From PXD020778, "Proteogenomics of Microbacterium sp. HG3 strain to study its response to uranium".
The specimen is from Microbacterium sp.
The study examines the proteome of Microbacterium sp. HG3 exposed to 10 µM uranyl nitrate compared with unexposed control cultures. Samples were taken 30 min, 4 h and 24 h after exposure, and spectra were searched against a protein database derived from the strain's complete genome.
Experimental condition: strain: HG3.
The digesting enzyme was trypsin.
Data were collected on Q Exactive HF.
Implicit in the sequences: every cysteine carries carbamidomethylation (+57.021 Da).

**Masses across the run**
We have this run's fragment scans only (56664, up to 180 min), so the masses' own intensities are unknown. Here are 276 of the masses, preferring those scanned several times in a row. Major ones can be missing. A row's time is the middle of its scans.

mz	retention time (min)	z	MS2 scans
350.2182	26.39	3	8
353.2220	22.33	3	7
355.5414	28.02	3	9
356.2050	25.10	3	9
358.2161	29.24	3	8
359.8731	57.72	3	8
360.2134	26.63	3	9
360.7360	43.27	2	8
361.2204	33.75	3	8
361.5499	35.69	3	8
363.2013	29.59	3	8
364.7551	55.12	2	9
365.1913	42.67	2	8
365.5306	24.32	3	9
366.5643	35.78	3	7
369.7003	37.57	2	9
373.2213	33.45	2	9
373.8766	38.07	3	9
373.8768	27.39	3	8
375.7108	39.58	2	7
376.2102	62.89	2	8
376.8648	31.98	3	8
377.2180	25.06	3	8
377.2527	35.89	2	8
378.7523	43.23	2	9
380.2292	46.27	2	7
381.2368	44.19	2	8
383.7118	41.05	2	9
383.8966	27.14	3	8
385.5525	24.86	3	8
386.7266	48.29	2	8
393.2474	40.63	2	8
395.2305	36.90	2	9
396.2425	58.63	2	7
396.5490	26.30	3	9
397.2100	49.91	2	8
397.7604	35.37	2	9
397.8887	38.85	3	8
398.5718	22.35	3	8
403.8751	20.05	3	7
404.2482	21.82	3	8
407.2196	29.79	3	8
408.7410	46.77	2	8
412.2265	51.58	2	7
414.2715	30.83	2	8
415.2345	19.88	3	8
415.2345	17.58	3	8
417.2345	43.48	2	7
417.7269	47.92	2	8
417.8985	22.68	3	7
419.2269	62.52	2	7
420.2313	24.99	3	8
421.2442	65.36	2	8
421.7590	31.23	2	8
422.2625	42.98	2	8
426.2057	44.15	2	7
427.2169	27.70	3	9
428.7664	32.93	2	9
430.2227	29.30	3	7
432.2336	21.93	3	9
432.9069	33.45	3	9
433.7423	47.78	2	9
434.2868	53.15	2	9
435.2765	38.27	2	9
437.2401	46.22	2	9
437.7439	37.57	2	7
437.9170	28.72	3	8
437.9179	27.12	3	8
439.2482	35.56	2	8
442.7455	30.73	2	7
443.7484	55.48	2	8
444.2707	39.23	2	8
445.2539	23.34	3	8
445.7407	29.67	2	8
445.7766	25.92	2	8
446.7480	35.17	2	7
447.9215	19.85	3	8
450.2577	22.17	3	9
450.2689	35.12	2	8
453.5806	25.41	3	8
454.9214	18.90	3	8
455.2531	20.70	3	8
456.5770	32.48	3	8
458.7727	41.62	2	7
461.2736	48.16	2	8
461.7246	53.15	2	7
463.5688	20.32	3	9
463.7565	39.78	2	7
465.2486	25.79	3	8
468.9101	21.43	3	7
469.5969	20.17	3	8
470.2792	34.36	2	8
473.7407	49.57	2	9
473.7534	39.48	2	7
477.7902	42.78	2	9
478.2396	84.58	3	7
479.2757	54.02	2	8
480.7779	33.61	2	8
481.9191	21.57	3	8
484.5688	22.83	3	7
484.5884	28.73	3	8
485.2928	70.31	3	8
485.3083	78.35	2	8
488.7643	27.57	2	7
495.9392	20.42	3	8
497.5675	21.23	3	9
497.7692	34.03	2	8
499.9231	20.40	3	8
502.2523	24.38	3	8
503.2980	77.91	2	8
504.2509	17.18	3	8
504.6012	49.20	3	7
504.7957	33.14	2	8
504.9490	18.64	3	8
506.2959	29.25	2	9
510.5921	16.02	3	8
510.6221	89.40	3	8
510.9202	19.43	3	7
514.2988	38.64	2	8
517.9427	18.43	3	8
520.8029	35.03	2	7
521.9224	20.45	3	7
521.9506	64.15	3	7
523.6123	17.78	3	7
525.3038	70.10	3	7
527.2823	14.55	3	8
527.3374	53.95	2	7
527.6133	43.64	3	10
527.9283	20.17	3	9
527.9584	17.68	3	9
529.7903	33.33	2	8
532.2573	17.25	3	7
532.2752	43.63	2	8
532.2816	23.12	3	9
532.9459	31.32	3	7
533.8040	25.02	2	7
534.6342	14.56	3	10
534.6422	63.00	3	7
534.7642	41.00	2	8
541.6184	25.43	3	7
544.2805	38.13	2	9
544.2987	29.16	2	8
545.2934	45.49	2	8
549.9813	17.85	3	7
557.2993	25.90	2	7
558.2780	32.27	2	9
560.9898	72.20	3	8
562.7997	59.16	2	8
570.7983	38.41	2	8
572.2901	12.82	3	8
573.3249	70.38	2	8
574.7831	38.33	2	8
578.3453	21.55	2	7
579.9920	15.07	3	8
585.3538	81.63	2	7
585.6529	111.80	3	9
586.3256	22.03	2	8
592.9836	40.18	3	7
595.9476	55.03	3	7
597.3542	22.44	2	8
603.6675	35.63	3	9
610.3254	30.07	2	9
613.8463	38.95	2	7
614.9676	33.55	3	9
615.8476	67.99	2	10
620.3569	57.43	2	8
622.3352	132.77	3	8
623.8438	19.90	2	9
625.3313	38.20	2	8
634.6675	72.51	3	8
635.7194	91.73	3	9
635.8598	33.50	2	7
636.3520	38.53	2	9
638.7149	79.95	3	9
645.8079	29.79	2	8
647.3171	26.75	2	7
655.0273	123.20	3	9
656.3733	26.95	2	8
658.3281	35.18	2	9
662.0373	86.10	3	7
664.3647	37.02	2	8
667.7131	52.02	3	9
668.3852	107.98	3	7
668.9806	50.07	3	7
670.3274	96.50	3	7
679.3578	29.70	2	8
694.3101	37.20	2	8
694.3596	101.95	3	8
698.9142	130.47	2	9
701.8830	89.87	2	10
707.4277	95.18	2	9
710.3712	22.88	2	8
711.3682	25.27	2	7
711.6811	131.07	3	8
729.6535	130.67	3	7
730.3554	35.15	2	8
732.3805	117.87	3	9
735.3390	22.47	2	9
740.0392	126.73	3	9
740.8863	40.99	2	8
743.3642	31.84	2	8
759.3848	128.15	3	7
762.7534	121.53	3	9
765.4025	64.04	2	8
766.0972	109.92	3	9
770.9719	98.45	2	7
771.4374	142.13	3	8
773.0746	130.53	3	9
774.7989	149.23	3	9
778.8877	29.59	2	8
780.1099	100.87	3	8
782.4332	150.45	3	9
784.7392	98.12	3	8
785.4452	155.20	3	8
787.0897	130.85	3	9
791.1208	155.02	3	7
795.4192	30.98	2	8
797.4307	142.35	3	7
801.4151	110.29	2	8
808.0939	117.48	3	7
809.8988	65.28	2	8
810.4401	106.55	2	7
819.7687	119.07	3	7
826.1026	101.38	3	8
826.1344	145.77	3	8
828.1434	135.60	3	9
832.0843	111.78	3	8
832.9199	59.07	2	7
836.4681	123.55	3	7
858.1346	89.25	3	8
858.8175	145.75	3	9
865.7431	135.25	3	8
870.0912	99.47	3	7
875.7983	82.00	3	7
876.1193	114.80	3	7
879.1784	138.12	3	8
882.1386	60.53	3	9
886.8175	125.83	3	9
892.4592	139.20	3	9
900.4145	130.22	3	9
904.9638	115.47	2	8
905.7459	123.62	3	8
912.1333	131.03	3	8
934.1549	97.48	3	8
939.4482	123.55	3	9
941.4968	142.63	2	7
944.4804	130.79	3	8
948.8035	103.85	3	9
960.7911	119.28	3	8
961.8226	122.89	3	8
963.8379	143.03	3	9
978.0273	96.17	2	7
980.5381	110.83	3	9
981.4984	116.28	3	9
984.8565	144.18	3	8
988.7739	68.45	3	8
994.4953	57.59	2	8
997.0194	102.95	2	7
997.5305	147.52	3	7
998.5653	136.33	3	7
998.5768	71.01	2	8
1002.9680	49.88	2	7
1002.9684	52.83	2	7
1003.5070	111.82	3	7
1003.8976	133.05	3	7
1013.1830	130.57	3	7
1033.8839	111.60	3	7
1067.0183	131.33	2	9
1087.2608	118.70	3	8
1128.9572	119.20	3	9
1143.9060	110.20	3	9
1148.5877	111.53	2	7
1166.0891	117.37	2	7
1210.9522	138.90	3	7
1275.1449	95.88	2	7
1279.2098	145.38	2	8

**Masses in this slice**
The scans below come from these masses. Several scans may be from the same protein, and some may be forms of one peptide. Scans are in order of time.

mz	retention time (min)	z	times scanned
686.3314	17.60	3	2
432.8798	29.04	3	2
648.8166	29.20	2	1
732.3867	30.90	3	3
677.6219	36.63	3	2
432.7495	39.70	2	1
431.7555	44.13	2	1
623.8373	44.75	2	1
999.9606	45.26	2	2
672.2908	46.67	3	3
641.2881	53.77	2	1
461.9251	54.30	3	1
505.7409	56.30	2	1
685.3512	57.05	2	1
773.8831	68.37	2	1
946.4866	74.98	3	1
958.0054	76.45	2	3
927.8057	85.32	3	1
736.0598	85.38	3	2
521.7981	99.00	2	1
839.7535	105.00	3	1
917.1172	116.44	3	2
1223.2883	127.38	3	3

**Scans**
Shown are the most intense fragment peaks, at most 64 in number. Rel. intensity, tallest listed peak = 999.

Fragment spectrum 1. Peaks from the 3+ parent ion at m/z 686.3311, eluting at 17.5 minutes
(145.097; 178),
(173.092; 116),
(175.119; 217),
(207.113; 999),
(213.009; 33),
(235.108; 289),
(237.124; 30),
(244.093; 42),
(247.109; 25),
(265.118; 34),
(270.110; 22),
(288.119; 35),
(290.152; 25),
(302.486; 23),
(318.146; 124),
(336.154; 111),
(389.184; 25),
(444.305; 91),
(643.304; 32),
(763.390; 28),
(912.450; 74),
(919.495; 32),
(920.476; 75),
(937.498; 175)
First choice: no confident match

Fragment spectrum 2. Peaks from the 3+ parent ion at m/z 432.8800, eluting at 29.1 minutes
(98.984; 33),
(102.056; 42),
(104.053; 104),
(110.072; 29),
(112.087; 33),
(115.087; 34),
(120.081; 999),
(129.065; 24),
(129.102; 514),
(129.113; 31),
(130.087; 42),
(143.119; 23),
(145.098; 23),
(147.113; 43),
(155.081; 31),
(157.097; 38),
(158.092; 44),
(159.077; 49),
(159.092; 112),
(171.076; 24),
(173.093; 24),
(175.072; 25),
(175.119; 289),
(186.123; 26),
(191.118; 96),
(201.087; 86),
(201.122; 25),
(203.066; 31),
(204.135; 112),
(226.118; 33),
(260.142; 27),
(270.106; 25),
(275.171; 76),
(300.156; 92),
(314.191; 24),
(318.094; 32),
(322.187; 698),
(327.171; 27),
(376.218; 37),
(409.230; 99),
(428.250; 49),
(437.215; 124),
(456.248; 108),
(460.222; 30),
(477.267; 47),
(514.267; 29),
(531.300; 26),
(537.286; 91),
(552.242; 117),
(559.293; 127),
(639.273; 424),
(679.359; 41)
First choice: MKAEVVSDDFR
Conf.: 98%
Fragment matches:
(98.984; 33) (?),
(102.056; 42) (immonium E),
(104.053; 104) (immonium M),
(110.072; 29) (?),
(112.087; 33) (immonium R-NH3),
(115.087; 34) (?),
(120.081; 999) (immonium F),
(129.065; 24) (?),
(129.102; 514) (?),
(129.113; 31) (immonium R),
(130.087; 42) (?),
(143.119; 23) (?),
(145.098; 23) (?),
(147.113; 43) (?),
(155.081; 31) (?),
(157.097; 38) (?),
(158.092; 44) (y1-NH3+),
(159.077; 49) (?),
(159.092; 112) (?),
(171.076; 24) (?),
(173.093; 24) (AE-CO internal),
(175.072; 25) (SD-CO internal),
(175.119; 289) (y1+),
(186.123; 26) (?),
(191.118; 96) (?),
(201.087; 86) (AE internal),
(201.122; 25) (?),
(203.066; 31) (SD internal),
(204.135; 112) (?),
(226.118; 33) (?),
(260.142; 27) (b2+),
(270.106; 25) (?),
(275.171; 76) (?),
(300.156; 92) (AEV internal),
(314.191; 24) (?),
(318.094; 32) (SDD internal),
(322.187; 698) (y2+),
(327.171; 27) (?),
(376.218; 37) (?),
(409.230; 99) (?),
(428.250; 49) (KAEV internal),
(437.215; 124) (y3+),
(456.248; 108) (?),
(460.222; 30) (b4+),
(477.267; 47) (?),
(514.267; 29) (?),
(531.300; 26) (a5+),
(537.286; 91) (?),
(552.242; 117) (y4+),
(559.293; 127) (b5+),
(639.273; 424) (y5+),
(679.359; 41) (?)

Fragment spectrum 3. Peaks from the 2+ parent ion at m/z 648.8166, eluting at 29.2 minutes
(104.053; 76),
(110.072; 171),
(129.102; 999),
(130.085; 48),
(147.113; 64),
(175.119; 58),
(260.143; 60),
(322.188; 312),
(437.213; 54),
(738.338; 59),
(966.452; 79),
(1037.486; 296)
Same neutral mass as scan 2, in a different charge state and at about the same time. Shared peaks include scan 2's b2+, y1+, y2+ and y3+.
First choice: MKAEVVSDDFR
Conf.: 99%
Fragment matches:
(104.053; 76) (immonium M),
(110.072; 171) (?),
(129.102; 999) (?),
(130.085; 48) (?),
(147.113; 64) (?),
(175.119; 58) (y1+),
(260.143; 60) (b2+),
(322.188; 312) (y2+),
(437.213; 54) (y3+),
(738.338; 59) (y6+),
(966.452; 79) (y8+),
(1037.486; 296) (y9+)

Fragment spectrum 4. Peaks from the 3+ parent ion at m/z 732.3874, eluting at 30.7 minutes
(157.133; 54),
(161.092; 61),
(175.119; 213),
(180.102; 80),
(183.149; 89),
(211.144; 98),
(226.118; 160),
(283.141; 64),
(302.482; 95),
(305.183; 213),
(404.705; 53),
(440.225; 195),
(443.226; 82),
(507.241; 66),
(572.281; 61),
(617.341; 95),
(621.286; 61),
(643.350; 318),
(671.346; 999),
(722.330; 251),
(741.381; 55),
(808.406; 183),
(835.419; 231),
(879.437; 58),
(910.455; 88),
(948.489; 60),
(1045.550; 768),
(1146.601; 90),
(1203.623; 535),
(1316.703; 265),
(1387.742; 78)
First choice: RAEGASVHAIGTPLITNSDGTK
Conf.: 99%
Fragment matches:
(157.133; 54) (?),
(161.092; 61) (?),
(175.119; 213) (?),
(180.102; 80) (?),
(183.149; 89) (PL-CO internal),
(211.144; 98) (PL internal),
(226.118; 160) (?),
(283.141; 64) (?),
(302.482; 95) (?),
(305.183; 213) (y3+),
(404.705; 53) (b8++),
(440.225; 195) (b9++),
(443.226; 82) (?),
(507.241; 66) (y5+),
(572.281; 61) (b6+),
(617.341; 95) (?),
(621.286; 61) (y6+),
(643.350; 318) (a7+),
(671.346; 999) (b7+),
(722.330; 251) (y7+),
(741.381; 55) (?),
(808.406; 183) (b8+),
(835.419; 231) (y8+),
(879.437; 58) (b9+),
(910.455; 88) (?),
(948.489; 60) (y9+),
(1045.550; 768) (y10+),
(1146.601; 90) (y11+),
(1203.623; 535) (y12+),
(1316.703; 265) (y13+),
(1387.742; 78) (y14+)

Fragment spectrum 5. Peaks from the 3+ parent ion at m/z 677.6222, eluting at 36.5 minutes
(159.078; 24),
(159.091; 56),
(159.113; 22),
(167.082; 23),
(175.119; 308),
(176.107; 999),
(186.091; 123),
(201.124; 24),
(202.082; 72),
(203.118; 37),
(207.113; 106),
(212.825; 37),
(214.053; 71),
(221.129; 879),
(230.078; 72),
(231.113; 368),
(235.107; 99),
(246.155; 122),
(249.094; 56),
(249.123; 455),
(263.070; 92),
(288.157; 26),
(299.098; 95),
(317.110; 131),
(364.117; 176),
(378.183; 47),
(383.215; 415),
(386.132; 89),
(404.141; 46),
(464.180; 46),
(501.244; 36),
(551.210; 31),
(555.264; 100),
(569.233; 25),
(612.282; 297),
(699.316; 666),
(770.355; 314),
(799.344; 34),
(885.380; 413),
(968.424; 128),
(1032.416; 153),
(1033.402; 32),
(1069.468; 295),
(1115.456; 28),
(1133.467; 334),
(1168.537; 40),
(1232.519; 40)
First choice: FTFSNDSVTM(ox)DASGGDHAR
Conf.: 99%
Fragment matches:
(159.078; 24) (AS internal),
(159.091; 56) (?),
(159.113; 22) (?),
(167.082; 23) (?),
(175.119; 308) (y1+),
(176.107; 999) (?),
(186.091; 123) (?),
(201.124; 24) (VT internal),
(202.082; 72) (SN internal),
(203.118; 37) (?),
(207.113; 106) (FS-CO internal),
(212.825; 37) (?),
(214.053; 71) (?),
(221.129; 879) (a2+),
(230.078; 72) (ND internal),
(231.113; 368) (b2-H2O+),
(235.107; 99) (FS internal),
(246.155; 122) (y2+),
(249.094; 56) (?),
(249.123; 455) (b2+),
(263.070; 92) (M(ox)D internal),
(288.157; 26) (SVT internal),
(299.098; 95) (SND-H2O internal),
(317.110; 131) (SND internal),
(364.117; 176) (TM(ox)D internal),
(378.183; 47) (b3-H2O+),
(383.215; 415) (y3+),
(386.132; 89) (?),
(404.141; 46) (SNDS internal),
(464.180; 46) (FSND internal),
(501.244; 36) (?),
(551.210; 31) (?),
(555.264; 100) (y5+),
(569.233; 25) (?),
(612.282; 297) (y6+),
(699.316; 666) (y7+),
(770.355; 314) (y8+),
(799.344; 34) (?),
(885.380; 413) (y9+),
(968.424; 128) (y10-CH4SO+),
(1032.416; 153) (y10+),
(1033.402; 32) (?),
(1069.468; 295) (y11-CH4SO+),
(1115.456; 28) (y11-H2O+),
(1133.467; 334) (y11+),
(1168.537; 40) (y12-CH4SO+),
(1232.519; 40) (y12+)

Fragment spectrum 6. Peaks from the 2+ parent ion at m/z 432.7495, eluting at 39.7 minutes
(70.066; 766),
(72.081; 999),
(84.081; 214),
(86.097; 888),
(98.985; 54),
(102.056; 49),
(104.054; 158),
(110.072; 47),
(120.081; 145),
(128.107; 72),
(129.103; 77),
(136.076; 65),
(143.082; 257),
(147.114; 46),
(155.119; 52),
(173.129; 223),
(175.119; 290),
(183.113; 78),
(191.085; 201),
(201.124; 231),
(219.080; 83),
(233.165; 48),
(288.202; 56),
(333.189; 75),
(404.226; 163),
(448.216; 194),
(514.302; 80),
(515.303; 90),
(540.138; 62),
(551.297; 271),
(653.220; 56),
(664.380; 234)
First choice: VTLFAGTR
Conf.: 99%
Fragment matches:
(70.066; 766) (?),
(72.081; 999) (immonium V),
(84.081; 214) (?),
(86.097; 888) (immonium L/I),
(98.985; 54) (?),
(102.056; 49) (?),
(104.054; 158) (?),
(110.072; 47) (?),
(120.081; 145) (immonium F),
(128.107; 72) (?),
(129.103; 77) (?),
(136.076; 65) (?),
(143.082; 257) (?),
(147.114; 46) (?),
(155.119; 52) (?),
(173.129; 223) (a2+),
(175.119; 290) (y1+),
(183.113; 78) (b2-H2O+),
(191.085; 201) (?),
(201.124; 231) (b2+),
(219.080; 83) (?),
(233.165; 48) (?),
(288.202; 56) (?),
(333.189; 75) (y3+),
(404.226; 163) (y4+),
(448.216; 194) (?),
(514.302; 80) (b5-H2O+),
(515.303; 90) (?),
(540.138; 62) (?),
(551.297; 271) (y5+),
(653.220; 56) (?),
(664.380; 234) (y6+)

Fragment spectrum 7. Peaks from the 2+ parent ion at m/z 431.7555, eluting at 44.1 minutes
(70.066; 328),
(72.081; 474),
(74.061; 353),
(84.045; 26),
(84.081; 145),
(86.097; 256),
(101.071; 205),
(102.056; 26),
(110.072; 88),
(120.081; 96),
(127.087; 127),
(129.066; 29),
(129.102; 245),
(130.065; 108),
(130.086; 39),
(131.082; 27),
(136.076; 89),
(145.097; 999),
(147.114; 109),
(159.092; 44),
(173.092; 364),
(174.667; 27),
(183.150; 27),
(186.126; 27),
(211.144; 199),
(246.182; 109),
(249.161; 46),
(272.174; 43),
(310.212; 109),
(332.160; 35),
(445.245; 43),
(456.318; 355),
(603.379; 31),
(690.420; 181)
First choice: TASFPLVK
Conf.: 99%
Source protein: DivIVA domain-containing protein (PWF71_08850, A0AAJ5V8V8, Microbacterium maritypicum)
Fragment matches:
(70.066; 328) (immonium P),
(72.081; 474) (immonium V),
(74.061; 353) (a1+),
(84.045; 26) (?),
(84.081; 145) (immonium K-NH3),
(86.097; 256) (immonium L/I),
(101.071; 205) (?),
(102.056; 26) (?),
(110.072; 88) (?),
(120.081; 96) (immonium F),
(127.087; 127) (?),
(129.066; 29) (?),
(129.102; 245) (y1-H2O+),
(130.065; 108) (?),
(130.086; 39) (y1-NH3+),
(131.082; 27) (?),
(136.076; 89) (?),
(145.097; 999) (a2+),
(147.114; 109) (y1+),
(159.092; 44) (?),
(173.092; 364) (b2+),
(174.667; 27) (?),
(183.150; 27) (PL-CO internal),
(186.126; 27) (?),
(211.144; 199) (PL internal),
(246.182; 109) (y2+),
(249.161; 46) (?),
(272.174; 43) (?),
(310.212; 109) (PLV internal),
(332.160; 35) (SFP internal),
(445.245; 43) (SFPL internal),
(456.318; 355) (y4+),
(603.379; 31) (y5+),
(690.420; 181) (y6+)

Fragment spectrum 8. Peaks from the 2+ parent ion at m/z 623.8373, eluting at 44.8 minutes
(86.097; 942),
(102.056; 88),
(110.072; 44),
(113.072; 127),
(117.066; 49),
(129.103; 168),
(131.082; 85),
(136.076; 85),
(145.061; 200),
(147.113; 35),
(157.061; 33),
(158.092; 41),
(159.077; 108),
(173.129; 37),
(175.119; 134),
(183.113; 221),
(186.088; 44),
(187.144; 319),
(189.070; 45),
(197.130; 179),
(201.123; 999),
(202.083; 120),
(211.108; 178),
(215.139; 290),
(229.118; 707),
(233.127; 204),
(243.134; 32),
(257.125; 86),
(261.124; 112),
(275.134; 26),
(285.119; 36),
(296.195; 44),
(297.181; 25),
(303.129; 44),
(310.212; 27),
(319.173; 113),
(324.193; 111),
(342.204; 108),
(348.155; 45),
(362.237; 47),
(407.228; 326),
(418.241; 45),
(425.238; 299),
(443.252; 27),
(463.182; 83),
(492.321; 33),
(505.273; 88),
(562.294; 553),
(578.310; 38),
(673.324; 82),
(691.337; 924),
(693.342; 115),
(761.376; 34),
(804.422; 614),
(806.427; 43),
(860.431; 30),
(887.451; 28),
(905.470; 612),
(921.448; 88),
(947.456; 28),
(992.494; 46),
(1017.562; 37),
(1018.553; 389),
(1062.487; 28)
First choice: EVLTIEGSVGSR
Conf.: 99%
Fragment matches:
(86.097; 942) (immonium L/I),
(102.056; 88) (a1+),
(110.072; 44) (?),
(113.072; 127) (?),
(117.066; 49) (?),
(129.103; 168) (?),
(131.082; 85) (?),
(136.076; 85) (?),
(145.061; 200) (?),
(147.113; 35) (?),
(157.061; 33) (?),
(158.092; 41) (y1-NH3+),
(159.077; 108) (?),
(173.129; 37) (?),
(175.119; 134) (y1+),
(183.113; 221) (?),
(186.088; 44) (?),
(187.144; 319) (LT-CO internal),
(189.070; 45) (?),
(197.130; 179) (LT-H2O internal),
(201.123; 999) (a2+),
(202.083; 120) (?),
(211.108; 178) (b2-H2O+),
(215.139; 290) (LT internal),
(229.118; 707) (b2+),
(233.127; 204) (?),
(243.134; 32) (IE internal),
(257.125; 86) (?),
(261.124; 112) (?),
(275.134; 26) (?),
(285.119; 36) (?),
(296.195; 44) (?),
(297.181; 25) (?),
(303.129; 44) (?),
(310.212; 27) (?),
(319.173; 113) (y3+),
(324.193; 111) (b3-H2O+),
(342.204; 108) (b3+),
(348.155; 45) (?),
(362.237; 47) (?),
(407.228; 326) (?),
(418.241; 45) (y4+),
(425.238; 299) (b4-H2O+),
(443.252; 27) (b4+),
(463.182; 83) (?),
(492.321; 33) (?),
(505.273; 88) (y5+),
(562.294; 553) (y6+),
(578.310; 38) (?),
(673.324; 82) (y7-H2O+),
(691.337; 924) (y7+),
(693.342; 115) (?),
(761.376; 34) (?),
(804.422; 614) (y8+),
(806.427; 43) (?),
(860.431; 30) (?),
(887.451; 28) (y9-H2O+),
(905.470; 612) (y9+),
(921.448; 88) (?),
(947.456; 28) (?),
(992.494; 46) (?),
(1017.562; 37) (?),
(1018.553; 389) (y10+),
(1062.487; 28) (?)
Another precursor seems to contribute: SGGTPYSDLADIDTDKSK [z=3] - b2+ 145.061, y1+ 147.113, b3+ 202.083, b4+ 303.129, y3+ 362.237, y6+ 693.342, y7+ 806.427, y8+ 921.448, y9+ 992.494

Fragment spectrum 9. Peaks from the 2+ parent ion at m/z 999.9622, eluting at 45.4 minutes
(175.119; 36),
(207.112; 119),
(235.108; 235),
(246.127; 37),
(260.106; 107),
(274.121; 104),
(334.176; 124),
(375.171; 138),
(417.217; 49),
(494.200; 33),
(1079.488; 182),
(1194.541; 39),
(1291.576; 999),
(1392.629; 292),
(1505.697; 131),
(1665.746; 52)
First choice: AYVCLTPDSTNTETEAAR
Conf.: 90%
Fragment matches:
(175.119; 36) (y1+),
(207.112; 119) (a2+),
(235.108; 235) (b2+),
(246.127; 37) (CL-CO internal),
(260.106; 107) (VC internal),
(274.121; 104) (CL internal),
(334.176; 124) (b3+),
(375.171; 138) (CLT internal),
(417.217; 49) (?),
(494.200; 33) (b4+),
(1079.488; 182) (y10+),
(1194.541; 39) (y11+),
(1291.576; 999) (y12+),
(1392.629; 292) (y13+),
(1505.697; 131) (y14+),
(1665.746; 52) (y15+)

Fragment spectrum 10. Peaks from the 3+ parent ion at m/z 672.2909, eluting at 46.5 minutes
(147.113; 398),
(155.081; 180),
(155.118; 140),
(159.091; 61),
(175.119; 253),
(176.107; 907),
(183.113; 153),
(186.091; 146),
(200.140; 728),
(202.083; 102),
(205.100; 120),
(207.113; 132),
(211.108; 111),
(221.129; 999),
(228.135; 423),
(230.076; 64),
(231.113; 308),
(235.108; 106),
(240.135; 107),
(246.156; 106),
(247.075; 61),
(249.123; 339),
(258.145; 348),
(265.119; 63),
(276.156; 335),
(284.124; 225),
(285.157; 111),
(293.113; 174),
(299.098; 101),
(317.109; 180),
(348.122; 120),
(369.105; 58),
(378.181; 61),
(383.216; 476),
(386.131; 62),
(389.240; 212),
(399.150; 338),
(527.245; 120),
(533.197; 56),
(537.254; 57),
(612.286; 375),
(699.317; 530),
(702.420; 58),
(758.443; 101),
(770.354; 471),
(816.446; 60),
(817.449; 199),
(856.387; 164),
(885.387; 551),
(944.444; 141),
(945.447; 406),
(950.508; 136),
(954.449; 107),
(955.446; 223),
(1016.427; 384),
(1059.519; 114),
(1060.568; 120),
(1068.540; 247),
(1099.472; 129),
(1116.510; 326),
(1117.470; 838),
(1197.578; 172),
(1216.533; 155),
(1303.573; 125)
Compared with scan 5, this peptide measures about 15.99 Da lighter. Recurring here: that scan's b2+, y1+, y2+, y3+, y6+, y7+, y8+ and y9+. Shifted by that mass: scan 5's y10+ to 1016.427, y11+ to 1117.470, y12+ to 1216.533.
First choice: FTFSNDSVTMDASGGDHAR
Conf.: 99%
Fragment matches:
(147.113; 398) (?),
(155.081; 180) (?),
(155.118; 140) (?),
(159.091; 61) (?),
(175.119; 253) (y1+),
(176.107; 907) (?),
(183.113; 153) (?),
(186.091; 146) (?),
(200.140; 728) (?),
(202.083; 102) (SN internal),
(205.100; 120) (?),
(207.113; 132) (FS-CO internal),
(211.108; 111) (?),
(221.129; 999) (a2+),
(228.135; 423) (?),
(230.076; 64) (ND internal),
(231.113; 308) (b2-H2O+),
(235.108; 106) (FS internal),
(240.135; 107) (?),
(246.156; 106) (y2+),
(247.075; 61) (MD internal),
(249.123; 339) (b2+),
(258.145; 348) (?),
(265.119; 63) (?),
(276.156; 335) (?),
(284.124; 225) (?),
(285.157; 111) (?),
(293.113; 174) (?),
(299.098; 101) (SND-H2O internal),
(317.109; 180) (SND internal),
(348.122; 120) (TMD internal),
(369.105; 58) (?),
(378.181; 61) (b3-H2O+),
(383.216; 476) (y3+),
(386.131; 62) (?),
(389.240; 212) (?),
(399.150; 338) (?),
(527.245; 120) (?),
(533.197; 56) (?),
(537.254; 57) (y5-H2O+),
(612.286; 375) (y6+),
(699.317; 530) (y7+),
(702.420; 58) (?),
(758.443; 101) (?),
(770.354; 471) (y8+),
(816.446; 60) (?),
(817.449; 199) (?),
(856.387; 164) (?),
(885.387; 551) (y9+),
(944.444; 141) (?),
(945.447; 406) (?),
(950.508; 136) (?),
(954.449; 107) (?),
(955.446; 223) (?),
(1016.427; 384) (y10+),
(1059.519; 114) (?),
(1060.568; 120) (?),
(1068.540; 247) (?),
(1099.472; 129) (y11-H2O+),
(1116.510; 326) (?),
(1117.470; 838) (y11+),
(1197.578; 172) (?),
(1216.533; 155) (y12+),
(1303.573; 125) (y13+)

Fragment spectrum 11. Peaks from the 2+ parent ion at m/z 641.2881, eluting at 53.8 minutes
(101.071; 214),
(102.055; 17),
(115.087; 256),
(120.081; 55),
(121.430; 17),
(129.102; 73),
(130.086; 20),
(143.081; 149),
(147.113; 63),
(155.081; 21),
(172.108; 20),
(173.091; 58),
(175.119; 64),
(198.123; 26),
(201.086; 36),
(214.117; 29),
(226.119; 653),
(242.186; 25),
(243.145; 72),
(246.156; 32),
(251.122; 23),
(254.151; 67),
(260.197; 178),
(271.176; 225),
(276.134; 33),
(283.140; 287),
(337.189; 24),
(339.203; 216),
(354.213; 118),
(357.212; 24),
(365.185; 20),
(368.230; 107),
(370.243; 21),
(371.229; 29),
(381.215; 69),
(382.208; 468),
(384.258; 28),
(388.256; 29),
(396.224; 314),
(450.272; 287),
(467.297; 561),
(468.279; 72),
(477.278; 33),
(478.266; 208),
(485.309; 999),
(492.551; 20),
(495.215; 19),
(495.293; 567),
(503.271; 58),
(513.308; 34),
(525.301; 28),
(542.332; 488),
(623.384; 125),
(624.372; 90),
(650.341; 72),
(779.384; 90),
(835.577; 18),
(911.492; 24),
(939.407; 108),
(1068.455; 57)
First choice: AAAECEFAWAR
Conf.: 90%
Fragment matches:
(101.071; 214) (?),
(102.055; 17) (immonium E),
(115.087; 256) (a2+),
(120.081; 55) (immonium F),
(121.430; 17) (?),
(129.102; 73) (?),
(130.086; 20) (?),
(143.081; 149) (b2+),
(147.113; 63) (?),
(155.081; 21) (?),
(172.108; 20) (?),
(173.091; 58) (?),
(175.119; 64) (y1+),
(198.123; 26) (?),
(201.086; 36) (?),
(214.117; 29) (b3+),
(226.119; 653) (?),
(242.186; 25) (?),
(243.145; 72) (?),
(246.156; 32) (y2+),
(251.122; 23) (?),
(254.151; 67) (?),
(260.197; 178) (?),
(271.176; 225) (?),
(276.134; 33) (?),
(283.140; 287) (?),
(337.189; 24) (?),
(339.203; 216) (?),
(354.213; 118) (?),
(357.212; 24) (?),
(365.185; 20) (?),
(368.230; 107) (?),
(370.243; 21) (?),
(371.229; 29) (?),
(381.215; 69) (?),
(382.208; 468) (?),
(384.258; 28) (?),
(388.256; 29) (?),
(396.224; 314) (?),
(450.272; 287) (?),
(467.297; 561) (?),
(468.279; 72) (?),
(477.278; 33) (?),
(478.266; 208) (?),
(485.309; 999) (?),
(492.551; 20) (?),
(495.215; 19) (?),
(495.293; 567) (?),
(503.271; 58) (y4+),
(513.308; 34) (?),
(525.301; 28) (?),
(542.332; 488) (?),
(623.384; 125) (?),
(624.372; 90) (?),
(650.341; 72) (y5+),
(779.384; 90) (y6+),
(835.577; 18) (?),
(911.492; 24) (?),
(939.407; 108) (y7+),
(1068.455; 57) (y8+)

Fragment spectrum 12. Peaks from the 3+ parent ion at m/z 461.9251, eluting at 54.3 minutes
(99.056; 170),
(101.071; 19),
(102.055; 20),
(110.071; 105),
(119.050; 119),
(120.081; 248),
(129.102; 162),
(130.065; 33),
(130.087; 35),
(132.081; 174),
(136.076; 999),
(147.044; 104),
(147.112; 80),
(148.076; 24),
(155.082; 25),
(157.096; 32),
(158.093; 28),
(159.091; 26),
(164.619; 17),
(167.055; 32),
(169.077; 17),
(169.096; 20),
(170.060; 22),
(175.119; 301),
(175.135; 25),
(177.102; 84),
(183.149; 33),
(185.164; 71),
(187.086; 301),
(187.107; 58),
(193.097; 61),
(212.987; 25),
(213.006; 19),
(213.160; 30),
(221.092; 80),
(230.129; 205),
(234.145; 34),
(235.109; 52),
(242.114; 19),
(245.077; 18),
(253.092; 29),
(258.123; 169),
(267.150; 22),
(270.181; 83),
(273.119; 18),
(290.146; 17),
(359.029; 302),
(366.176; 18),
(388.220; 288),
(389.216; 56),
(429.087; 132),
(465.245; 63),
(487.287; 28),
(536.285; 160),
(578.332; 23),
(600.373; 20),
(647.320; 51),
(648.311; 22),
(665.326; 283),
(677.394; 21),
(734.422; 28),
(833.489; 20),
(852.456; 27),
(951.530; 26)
First choice: YGVLVDHLVPGSK
Conf.: 99%
Fragment matches:
(99.056; 170) (?),
(101.071; 19) (?),
(102.055; 20) (?),
(110.071; 105) (immonium H),
(119.050; 119) (?),
(120.081; 248) (?),
(129.102; 162) (y1-H2O+),
(130.065; 33) (?),
(130.087; 35) (y1-NH3+),
(132.081; 174) (?),
(136.076; 999) (immonium Y),
(147.044; 104) (?),
(147.112; 80) (y1+),
(148.076; 24) (?),
(155.082; 25) (?),
(157.096; 32) (?),
(158.093; 28) (?),
(159.091; 26) (?),
(164.619; 17) (?),
(167.055; 32) (?),
(169.077; 17) (?),
(169.096; 20) (?),
(170.060; 22) (?),
(175.119; 301) (?),
(175.135; 25) (?),
(177.102; 84) (?),
(183.149; 33) (?),
(185.164; 71) (?),
(187.086; 301) (?),
(187.107; 58) (?),
(193.097; 61) (a2+),
(212.987; 25) (?),
(213.006; 19) (?),
(213.160; 30) (?),
(221.092; 80) (b2+),
(230.129; 205) (?),
(234.145; 34) (y2+),
(235.109; 52) (?),
(242.114; 19) (PGS internal),
(245.077; 18) (?),
(253.092; 29) (?),
(258.123; 169) (?),
(267.150; 22) (?),
(270.181; 83) (GVL internal),
(273.119; 18) (?),
(290.146; 17) (?),
(359.029; 302) (?),
(366.176; 18) (DHL internal),
(388.220; 288) (y4+),
(389.216; 56) (?),
(429.087; 132) (?),
(465.245; 63) (LVDH internal),
(487.287; 28) (y5+),
(536.285; 160) (?),
(578.332; 23) (?),
(600.373; 20) (y6+),
(647.320; 51) (?),
(648.311; 22) (?),
(665.326; 283) (?),
(677.394; 21) (?),
(734.422; 28) (?),
(833.489; 20) (?),
(852.456; 27) (y8+),
(951.530; 26) (y9+)

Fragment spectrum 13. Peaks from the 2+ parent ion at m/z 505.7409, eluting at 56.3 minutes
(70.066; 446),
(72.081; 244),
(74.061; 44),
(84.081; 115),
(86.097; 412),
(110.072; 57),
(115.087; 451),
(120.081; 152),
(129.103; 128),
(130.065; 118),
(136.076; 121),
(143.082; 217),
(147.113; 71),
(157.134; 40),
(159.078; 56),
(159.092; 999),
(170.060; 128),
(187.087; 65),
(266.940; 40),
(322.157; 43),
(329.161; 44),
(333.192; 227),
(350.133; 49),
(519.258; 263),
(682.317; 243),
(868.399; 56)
First choice: AAWYGEWK
Conf.: 99%
Source protein: Ribosomal RNA small subunit methyltransferase A (rsmA, A0AAD3X447, Microbacterium maritypicum)
Fragment matches:
(70.066; 446) (?),
(72.081; 244) (?),
(74.061; 44) (?),
(84.081; 115) (immonium K-NH3),
(86.097; 412) (?),
(110.072; 57) (?),
(115.087; 451) (a2+),
(120.081; 152) (?),
(129.103; 128) (y1-H2O+),
(130.065; 118) (?),
(136.076; 121) (immonium Y),
(143.082; 217) (b2+),
(147.113; 71) (y1+),
(157.134; 40) (?),
(159.078; 56) (?),
(159.092; 999) (immonium W),
(170.060; 128) (?),
(187.087; 65) (?),
(266.940; 40) (?),
(322.157; 43) (?),
(329.161; 44) (b3+),
(333.192; 227) (y2+),
(350.133; 49) (YGE internal),
(519.258; 263) (y4+),
(682.317; 243) (y5+),
(868.399; 56) (y6+)

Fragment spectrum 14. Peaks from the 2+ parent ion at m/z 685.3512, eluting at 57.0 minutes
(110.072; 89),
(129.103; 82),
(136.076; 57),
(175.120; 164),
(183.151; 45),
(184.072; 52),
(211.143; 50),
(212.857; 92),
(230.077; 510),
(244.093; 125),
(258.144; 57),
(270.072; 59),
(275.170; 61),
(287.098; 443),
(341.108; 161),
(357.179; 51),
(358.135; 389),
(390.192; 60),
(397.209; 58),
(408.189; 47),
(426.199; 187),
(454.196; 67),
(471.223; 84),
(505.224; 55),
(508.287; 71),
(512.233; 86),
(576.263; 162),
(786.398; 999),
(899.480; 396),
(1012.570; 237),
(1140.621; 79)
First choice: NDGALLPLADDQK
Conf.: 99%
Fragment matches:
(110.072; 89) (?),
(129.103; 82) (y1-H2O+),
(136.076; 57) (?),
(175.120; 164) (?),
(183.151; 45) (LP-CO internal),
(184.072; 52) (?),
(211.143; 50) (LP internal),
(212.857; 92) (?),
(230.077; 510) (b2+),
(244.093; 125) (DQ internal),
(258.144; 57) (y2-NH3+),
(270.072; 59) (b3-NH3+),
(275.170; 61) (y2+),
(287.098; 443) (b3+),
(341.108; 161) (b4-NH3+),
(357.179; 51) (DGAL internal),
(358.135; 389) (b4+),
(390.192; 60) (?),
(397.209; 58) (PLAD internal),
(408.189; 47) (?),
(426.199; 187) (?),
(454.196; 67) (b5-NH3+),
(471.223; 84) (b5+),
(505.224; 55) (y4+),
(508.287; 71) (?),
(512.233; 86) (PLADD internal),
(576.263; 162) (y5+),
(786.398; 999) (y7+),
(899.480; 396) (y8+),
(1012.570; 237) (y9+),
(1140.621; 79) (y11+)

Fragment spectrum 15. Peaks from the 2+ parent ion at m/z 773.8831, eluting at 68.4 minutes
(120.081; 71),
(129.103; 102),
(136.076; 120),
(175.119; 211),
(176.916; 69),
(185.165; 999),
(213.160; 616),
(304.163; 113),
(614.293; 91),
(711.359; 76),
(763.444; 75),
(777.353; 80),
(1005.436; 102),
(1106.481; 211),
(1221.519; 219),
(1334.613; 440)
First choice: IVLDTNNYYFER
Conf.: 99%
Source protein: NADP oxidoreductase (F6W70_12680, A0AAD3X0W4, Microbacterium maritypicum)
Fragment matches:
(120.081; 71) (immonium F),
(129.103; 102) (?),
(136.076; 120) (immonium Y),
(175.119; 211) (y1+),
(176.916; 69) (?),
(185.165; 999) (a2+),
(213.160; 616) (b2+),
(304.163; 113) (y2+),
(614.293; 91) (y4+),
(711.359; 76) (?),
(763.444; 75) (?),
(777.353; 80) (y5+),
(1005.436; 102) (y7+),
(1106.481; 211) (y8+),
(1221.519; 219) (y9+),
(1334.613; 440) (y10+)

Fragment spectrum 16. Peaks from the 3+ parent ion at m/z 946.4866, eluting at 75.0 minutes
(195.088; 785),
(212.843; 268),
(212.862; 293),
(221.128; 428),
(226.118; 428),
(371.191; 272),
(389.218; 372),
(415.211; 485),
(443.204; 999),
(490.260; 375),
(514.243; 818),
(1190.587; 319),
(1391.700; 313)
First choice: TFGHAGTIQVAFSGAGDREIIAFTAGNK as its M+1 isotope
Conf.: 60%
Other contenders: something else 40%
Source protein: Beta sliding clamp (MLI01_01620, A0A4Y4B4R4, Microbacterium maritypicum), if the peptide is right
Fragment matches:
(195.088; 785) (GH internal),
(212.843; 268) (?),
(212.862; 293) (?),
(221.128; 428) (a2+),
(226.118; 428) (?),
(371.191; 272) (?),
(389.218; 372) (y4+),
(415.211; 485) (a4+),
(443.204; 999) (b4+),
(490.260; 375) (y5+),
(514.243; 818) (b5+),
(1190.587; 319) (?),
(1391.700; 313) (y13+)

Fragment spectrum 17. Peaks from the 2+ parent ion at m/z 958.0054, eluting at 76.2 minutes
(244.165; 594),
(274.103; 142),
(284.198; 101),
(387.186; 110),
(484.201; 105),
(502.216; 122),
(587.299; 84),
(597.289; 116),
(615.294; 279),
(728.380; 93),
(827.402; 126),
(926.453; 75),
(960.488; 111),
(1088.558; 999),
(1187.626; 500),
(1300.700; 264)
First choice: LDSEGLLVGADGGSLSTVPK
Conf.: 90%
Fragment matches:
(244.165; 594) (y2+),
(274.103; 142) (SEG internal),
(284.198; 101) (GLL internal),
(387.186; 110) (SEGL internal),
(484.201; 105) (b5-H2O+),
(502.216; 122) (b5+),
(587.299; 84) (a6+),
(597.289; 116) (b6-H2O+),
(615.294; 279) (b6+),
(728.380; 93) (b7+),
(827.402; 126) (?),
(926.453; 75) (?),
(960.488; 111) (y10+),
(1088.558; 999) (y12+),
(1187.626; 500) (y13+),
(1300.700; 264) (y14+)

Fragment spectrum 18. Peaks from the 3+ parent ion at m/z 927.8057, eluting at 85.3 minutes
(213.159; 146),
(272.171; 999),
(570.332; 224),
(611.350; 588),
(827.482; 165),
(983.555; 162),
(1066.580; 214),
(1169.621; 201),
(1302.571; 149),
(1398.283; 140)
First choice: LVLRAPTEADIDAITDACQDPEIPR as its M+2 isotope
Conf.: 55%
Other contenders: something else 45%
Fragment matches:
(213.159; 146) (b2+),
(272.171; 999) (y2+),
(570.332; 224) (?),
(611.350; 588) (y5+),
(827.482; 165) (?),
(983.555; 162) (?),
(1066.580; 214) (b10+),
(1169.621; 201) (?),
(1302.571; 149) (?),
(1398.283; 140) (?)

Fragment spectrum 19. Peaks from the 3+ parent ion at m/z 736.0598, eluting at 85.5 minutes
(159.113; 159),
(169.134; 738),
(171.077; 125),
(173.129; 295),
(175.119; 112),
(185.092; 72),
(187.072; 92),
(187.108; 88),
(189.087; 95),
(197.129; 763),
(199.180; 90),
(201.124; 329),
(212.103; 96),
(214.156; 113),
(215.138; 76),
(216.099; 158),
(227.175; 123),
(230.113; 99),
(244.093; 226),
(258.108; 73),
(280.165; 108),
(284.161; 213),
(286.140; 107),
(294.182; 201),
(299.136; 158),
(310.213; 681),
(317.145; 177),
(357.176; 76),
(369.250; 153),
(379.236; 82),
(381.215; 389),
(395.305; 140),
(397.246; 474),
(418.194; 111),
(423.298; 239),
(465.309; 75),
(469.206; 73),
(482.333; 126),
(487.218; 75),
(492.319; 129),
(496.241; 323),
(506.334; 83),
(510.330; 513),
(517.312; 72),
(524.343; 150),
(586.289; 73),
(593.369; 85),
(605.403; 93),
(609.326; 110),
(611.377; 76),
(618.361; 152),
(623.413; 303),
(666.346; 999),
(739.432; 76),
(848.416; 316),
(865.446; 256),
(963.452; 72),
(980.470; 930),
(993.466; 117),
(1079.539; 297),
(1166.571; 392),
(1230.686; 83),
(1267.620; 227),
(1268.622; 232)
First choice: LSPVLITSQTSVDQAGLDSFK
Conf.: 99%
Source protein: Beta sliding clamp (MLI01_01620, A0A4Y4B4R4, Microbacterium maritypicum)
Fragment matches:
(159.113; 159) (SV-CO internal),
(169.134; 738) (PV-CO internal),
(171.077; 125) (TS-H2O internal),
(173.129; 295) (a2+),
(175.119; 112) (?),
(185.092; 72) (SP internal),
(187.072; 92) (?),
(187.108; 88) (SV internal),
(189.087; 95) (TS internal),
(197.129; 763) (PV internal),
(199.180; 90) (LI-CO internal),
(201.124; 329) (b2+),
(212.103; 96) (QT-H2O internal),
(214.156; 113) (?),
(215.138; 76) (IT internal),
(216.099; 158) (SQ internal),
(227.175; 123) (LI internal),
(230.113; 99) (QT internal),
(244.093; 226) (DQ internal),
(258.108; 73) (?),
(280.165; 108) (b3-H2O+),
(284.161; 213) (SPV internal),
(286.140; 107) (GLD internal),
(294.182; 201) (y2+),
(299.136; 158) (TSQ-H2O internal),
(310.213; 681) (PVL internal),
(317.145; 177) (TSQ internal),
(357.176; 76) (AGLD internal),
(369.250; 153) (a4+),
(379.236; 82) (b4-H2O+),
(381.215; 389) (y3+),
(395.305; 140) (?),
(397.246; 474) (b4+),
(418.194; 111) (TSQT internal),
(423.298; 239) (PVLI internal),
(465.309; 75) (?),
(469.206; 73) (?),
(482.333; 126) (a5+),
(487.218; 75) (?),
(492.319; 129) (b5-H2O+),
(496.241; 323) (y4+),
(506.334; 83) (?),
(510.330; 513) (b5+),
(517.312; 72) (?),
(524.343; 150) (PVLIT internal),
(586.289; 73) (?),
(593.369; 85) (?),
(605.403; 93) (b6-H2O+),
(609.326; 110) (y5+),
(611.377; 76) (PVLITS internal),
(618.361; 152) (?),
(623.413; 303) (b6+),
(666.346; 999) (y6+),
(739.432; 76) (?),
(848.416; 316) (y8-NH3+),
(865.446; 256) (y8+),
(963.452; 72) (y9-NH3+),
(980.470; 930) (y9+),
(993.466; 117) (?),
(1079.539; 297) (y10+),
(1166.571; 392) (y11+),
(1230.686; 83) (?),
(1267.620; 227) (y12+),
(1268.622; 232) (y12+ M+1)

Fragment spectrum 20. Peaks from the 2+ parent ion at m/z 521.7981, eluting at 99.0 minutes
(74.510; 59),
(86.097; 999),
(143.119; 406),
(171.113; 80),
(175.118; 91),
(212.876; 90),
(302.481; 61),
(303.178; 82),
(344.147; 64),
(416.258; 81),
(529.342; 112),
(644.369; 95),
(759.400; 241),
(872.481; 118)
First choice: GLIDDLLGAR
Conf.: 99%
Source protein: PucR family transcriptional regulator (MLI01_06230, A0A4Y4B1X8, Microbacterium maritypicum)
Fragment matches:
(74.510; 59) (?),
(86.097; 999) (immonium L/I),
(143.119; 406) (a2+),
(171.113; 80) (b2+),
(175.118; 91) (y1+),
(212.876; 90) (?),
(302.481; 61) (?),
(303.178; 82) (y3+),
(344.147; 64) (IDD internal),
(416.258; 81) (y4+),
(529.342; 112) (y5+),
(644.369; 95) (y6+),
(759.400; 241) (y7+),
(872.481; 118) (y8+)

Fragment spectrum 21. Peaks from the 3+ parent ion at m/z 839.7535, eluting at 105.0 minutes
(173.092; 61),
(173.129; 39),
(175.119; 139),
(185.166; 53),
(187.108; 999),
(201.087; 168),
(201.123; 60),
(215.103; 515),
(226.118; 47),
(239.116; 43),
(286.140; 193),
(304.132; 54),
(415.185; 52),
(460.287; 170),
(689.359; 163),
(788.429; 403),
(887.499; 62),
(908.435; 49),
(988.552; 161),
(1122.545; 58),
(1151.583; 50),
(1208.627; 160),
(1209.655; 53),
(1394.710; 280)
First choice: DVAEADALTHVWGYTVVNDITAR as its M+1 isotope
Conf.: 99%
Fragment matches:
(173.092; 61) (TA internal),
(173.129; 39) (TV-CO internal),
(175.119; 139) (y1+),
(185.166; 53) (?),
(187.108; 999) (a2+),
(201.087; 168) (AE internal),
(201.123; 60) (TV internal),
(215.103; 515) (b2+),
(226.118; 47) (?),
(239.116; 43) (TH internal),
(286.140; 193) (b3+),
(304.132; 54) (?),
(415.185; 52) (b4+),
(460.287; 170) (y4+),
(689.359; 163) (y6+),
(788.429; 403) (y7+),
(887.499; 62) (y8+),
(908.435; 49) (?),
(988.552; 161) (y9+),
(1122.545; 58) (b11+),
(1151.583; 50) (?),
(1208.627; 160) (y11+),
(1209.655; 53) (?),
(1394.710; 280) (y12+)

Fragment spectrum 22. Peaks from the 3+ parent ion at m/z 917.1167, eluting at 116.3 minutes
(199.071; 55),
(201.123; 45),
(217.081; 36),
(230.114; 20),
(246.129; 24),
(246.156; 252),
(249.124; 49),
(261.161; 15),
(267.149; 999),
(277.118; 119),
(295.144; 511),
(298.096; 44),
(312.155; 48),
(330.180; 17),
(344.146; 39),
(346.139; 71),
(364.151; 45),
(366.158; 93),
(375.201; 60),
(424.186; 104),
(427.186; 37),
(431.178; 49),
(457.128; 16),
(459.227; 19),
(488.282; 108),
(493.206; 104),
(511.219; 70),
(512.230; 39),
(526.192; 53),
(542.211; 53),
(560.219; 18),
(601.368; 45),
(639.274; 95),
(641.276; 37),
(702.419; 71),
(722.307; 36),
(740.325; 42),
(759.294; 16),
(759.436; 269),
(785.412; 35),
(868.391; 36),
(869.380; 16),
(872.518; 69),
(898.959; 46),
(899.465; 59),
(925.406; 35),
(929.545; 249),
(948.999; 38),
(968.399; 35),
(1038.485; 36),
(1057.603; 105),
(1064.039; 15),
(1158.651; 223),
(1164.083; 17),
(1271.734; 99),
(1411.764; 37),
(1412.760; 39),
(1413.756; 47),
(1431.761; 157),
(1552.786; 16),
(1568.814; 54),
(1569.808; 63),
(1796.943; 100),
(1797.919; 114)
First choice: FFESIDDVPMHCITQGLGTILEAR
Conf.: 99%
Fragment matches:
(199.071; 55) (ES-H2O internal),
(201.123; 45) (SI internal),
(217.081; 36) (ES internal),
(230.114; 20) (TQ internal),
(246.129; 24) (?),
(246.156; 252) (y2+),
(249.124; 49) (FE-CO internal),
(261.161; 15) (?),
(267.149; 999) (a2+),
(277.118; 119) (FE internal),
(295.144; 511) (b2+),
(298.096; 44) (HC internal),
(312.155; 48) (DVP internal),
(330.180; 17) (?),
(344.146; 39) (IDD internal),
(346.139; 71) (FES-H2O internal),
(364.151; 45) (FES internal),
(366.158; 93) (PMH internal),
(375.201; 60) (y3+),
(424.186; 104) (b3+),
(427.186; 37) (DDVP internal),
(431.178; 49) (SIDD internal),
(457.128; 16) (?),
(459.227; 19) (?),
(488.282; 108) (y4+),
(493.206; 104) (b4-H2O+),
(511.219; 70) (b4+),
(512.230; 39) (HCIT internal),
(526.192; 53) (PMHC internal),
(542.211; 53) (?),
(560.219; 18) (?),
(601.368; 45) (y5+),
(639.274; 95) (PMHCI internal),
(641.276; 37) (?),
(702.419; 71) (y6+),
(722.307; 36) (?),
(740.325; 42) (PMHCIT internal),
(759.294; 16) (?),
(759.436; 269) (y7+),
(785.412; 35) (?),
(868.391; 36) (?),
(869.380; 16) (?),
(872.518; 69) (y8+),
(898.959; 46) (y16++),
(899.465; 59) (y16++ M+1),
(925.406; 35) (?),
(929.545; 249) (y9+),
(948.999; 38) (?),
(968.399; 35) (?),
(1038.485; 36) (?),
(1057.603; 105) (y10+),
(1064.039; 15) (?),
(1158.651; 223) (y11+),
(1164.083; 17) (?),
(1271.734; 99) (y12+),
(1411.764; 37) (?),
(1412.760; 39) (?),
(1413.756; 47) (y13-H2O+),
(1431.761; 157) (y13+),
(1552.786; 16) (?),
(1568.814; 54) (y14+),
(1569.808; 63) (y14+ M+1),
(1796.943; 100) (?),
(1797.919; 114) (?)

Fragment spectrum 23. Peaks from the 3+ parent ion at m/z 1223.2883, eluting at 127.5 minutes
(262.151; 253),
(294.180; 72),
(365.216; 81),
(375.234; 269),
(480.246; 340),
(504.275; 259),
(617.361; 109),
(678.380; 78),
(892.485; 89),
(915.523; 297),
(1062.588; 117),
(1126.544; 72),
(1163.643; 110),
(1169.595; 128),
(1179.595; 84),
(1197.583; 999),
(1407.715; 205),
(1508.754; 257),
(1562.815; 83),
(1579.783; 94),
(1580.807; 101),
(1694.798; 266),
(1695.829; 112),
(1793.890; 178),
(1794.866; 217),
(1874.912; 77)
First choice: NRPATPTEATSAPPVADVVVDATDETFGQILELSR
Conf.: 90%
Fragment matches:
(262.151; 253) (y2+),
(294.180; 72) (PPV internal),
(365.216; 81) (APPV internal),
(375.234; 269) (y3+),
(480.246; 340) (PPVAD internal),
(504.275; 259) (y4+),
(617.361; 109) (y5+),
(678.380; 78) (?),
(892.485; 89) (?),
(915.523; 297) (y8+),
(1062.588; 117) (y9+),
(1126.544; 72) (b11+),
(1163.643; 110) (y10+),
(1169.595; 128) (a12+),
(1179.595; 84) (?),
(1197.583; 999) (b12+),
(1407.715; 205) (y12+),
(1508.754; 257) (y13+),
(1562.815; 83) (?),
(1579.783; 94) (y14+),
(1580.807; 101) (?),
(1694.798; 266) (y15+),
(1695.829; 112) (?),
(1793.890; 178) (y16+),
(1794.866; 217) (?),
(1874.912; 77) (?)

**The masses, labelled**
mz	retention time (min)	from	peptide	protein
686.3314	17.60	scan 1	unknown	-
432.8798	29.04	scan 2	MKAEVVSDDFR	-
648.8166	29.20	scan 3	MKAEVVSDDFR	-
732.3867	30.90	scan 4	RAEGASVHAIGTPLITNSDGTK	-
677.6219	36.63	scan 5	FTFSNDSVTM(ox)DASGGDHAR	-
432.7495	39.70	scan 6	VTLFAGTR	-
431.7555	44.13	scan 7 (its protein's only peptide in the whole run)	TASFPLVK	DivIVA domain-containing protein (A0AAJ5V8V8) (rests on one peptide)
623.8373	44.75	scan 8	EVLTIEGSVGSR	-
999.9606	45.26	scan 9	AYVCLTPDSTNTETEAAR	-
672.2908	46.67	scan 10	FTFSNDSVTMDASGGDHAR	-
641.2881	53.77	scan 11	AAAECEFAWAR	-
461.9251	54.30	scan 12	YGVLVDHLVPGSK	-
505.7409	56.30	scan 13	AAWYGEWK	rsmA
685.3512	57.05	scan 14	NDGALLPLADDQK	-
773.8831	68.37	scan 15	IVLDTNNYYFER	NADP oxidoreductase (A0AAD3X0W4)
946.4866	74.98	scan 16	TFGHAGTIQVAFSGAGDREIIAFTAGNK as its M+1 isotope (uncertain)	Beta sliding clamp (A0A4Y4B4R4), if the peptide is right
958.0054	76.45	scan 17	LDSEGLLVGADGGSLSTVPK	-
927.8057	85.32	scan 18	LVLRAPTEADIDAITDACQDPEIPR as its M+2 isotope (uncertain)	-
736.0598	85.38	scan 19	LSPVLITSQTSVDQAGLDSFK	Beta sliding clamp (A0A4Y4B4R4)
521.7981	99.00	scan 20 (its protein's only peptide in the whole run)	GLIDDLLGAR	PucR family transcriptional regulator (A0A4Y4B1X8) (rests on one peptide)
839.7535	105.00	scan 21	DVAEADALTHVWGYTVVNDITAR as its M+1 isotope	-
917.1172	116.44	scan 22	FFESIDDVPMHCITQGLGTILEAR	-
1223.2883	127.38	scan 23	NRPATPTEATSAPPVADVVVDATDETFGQILELSR	-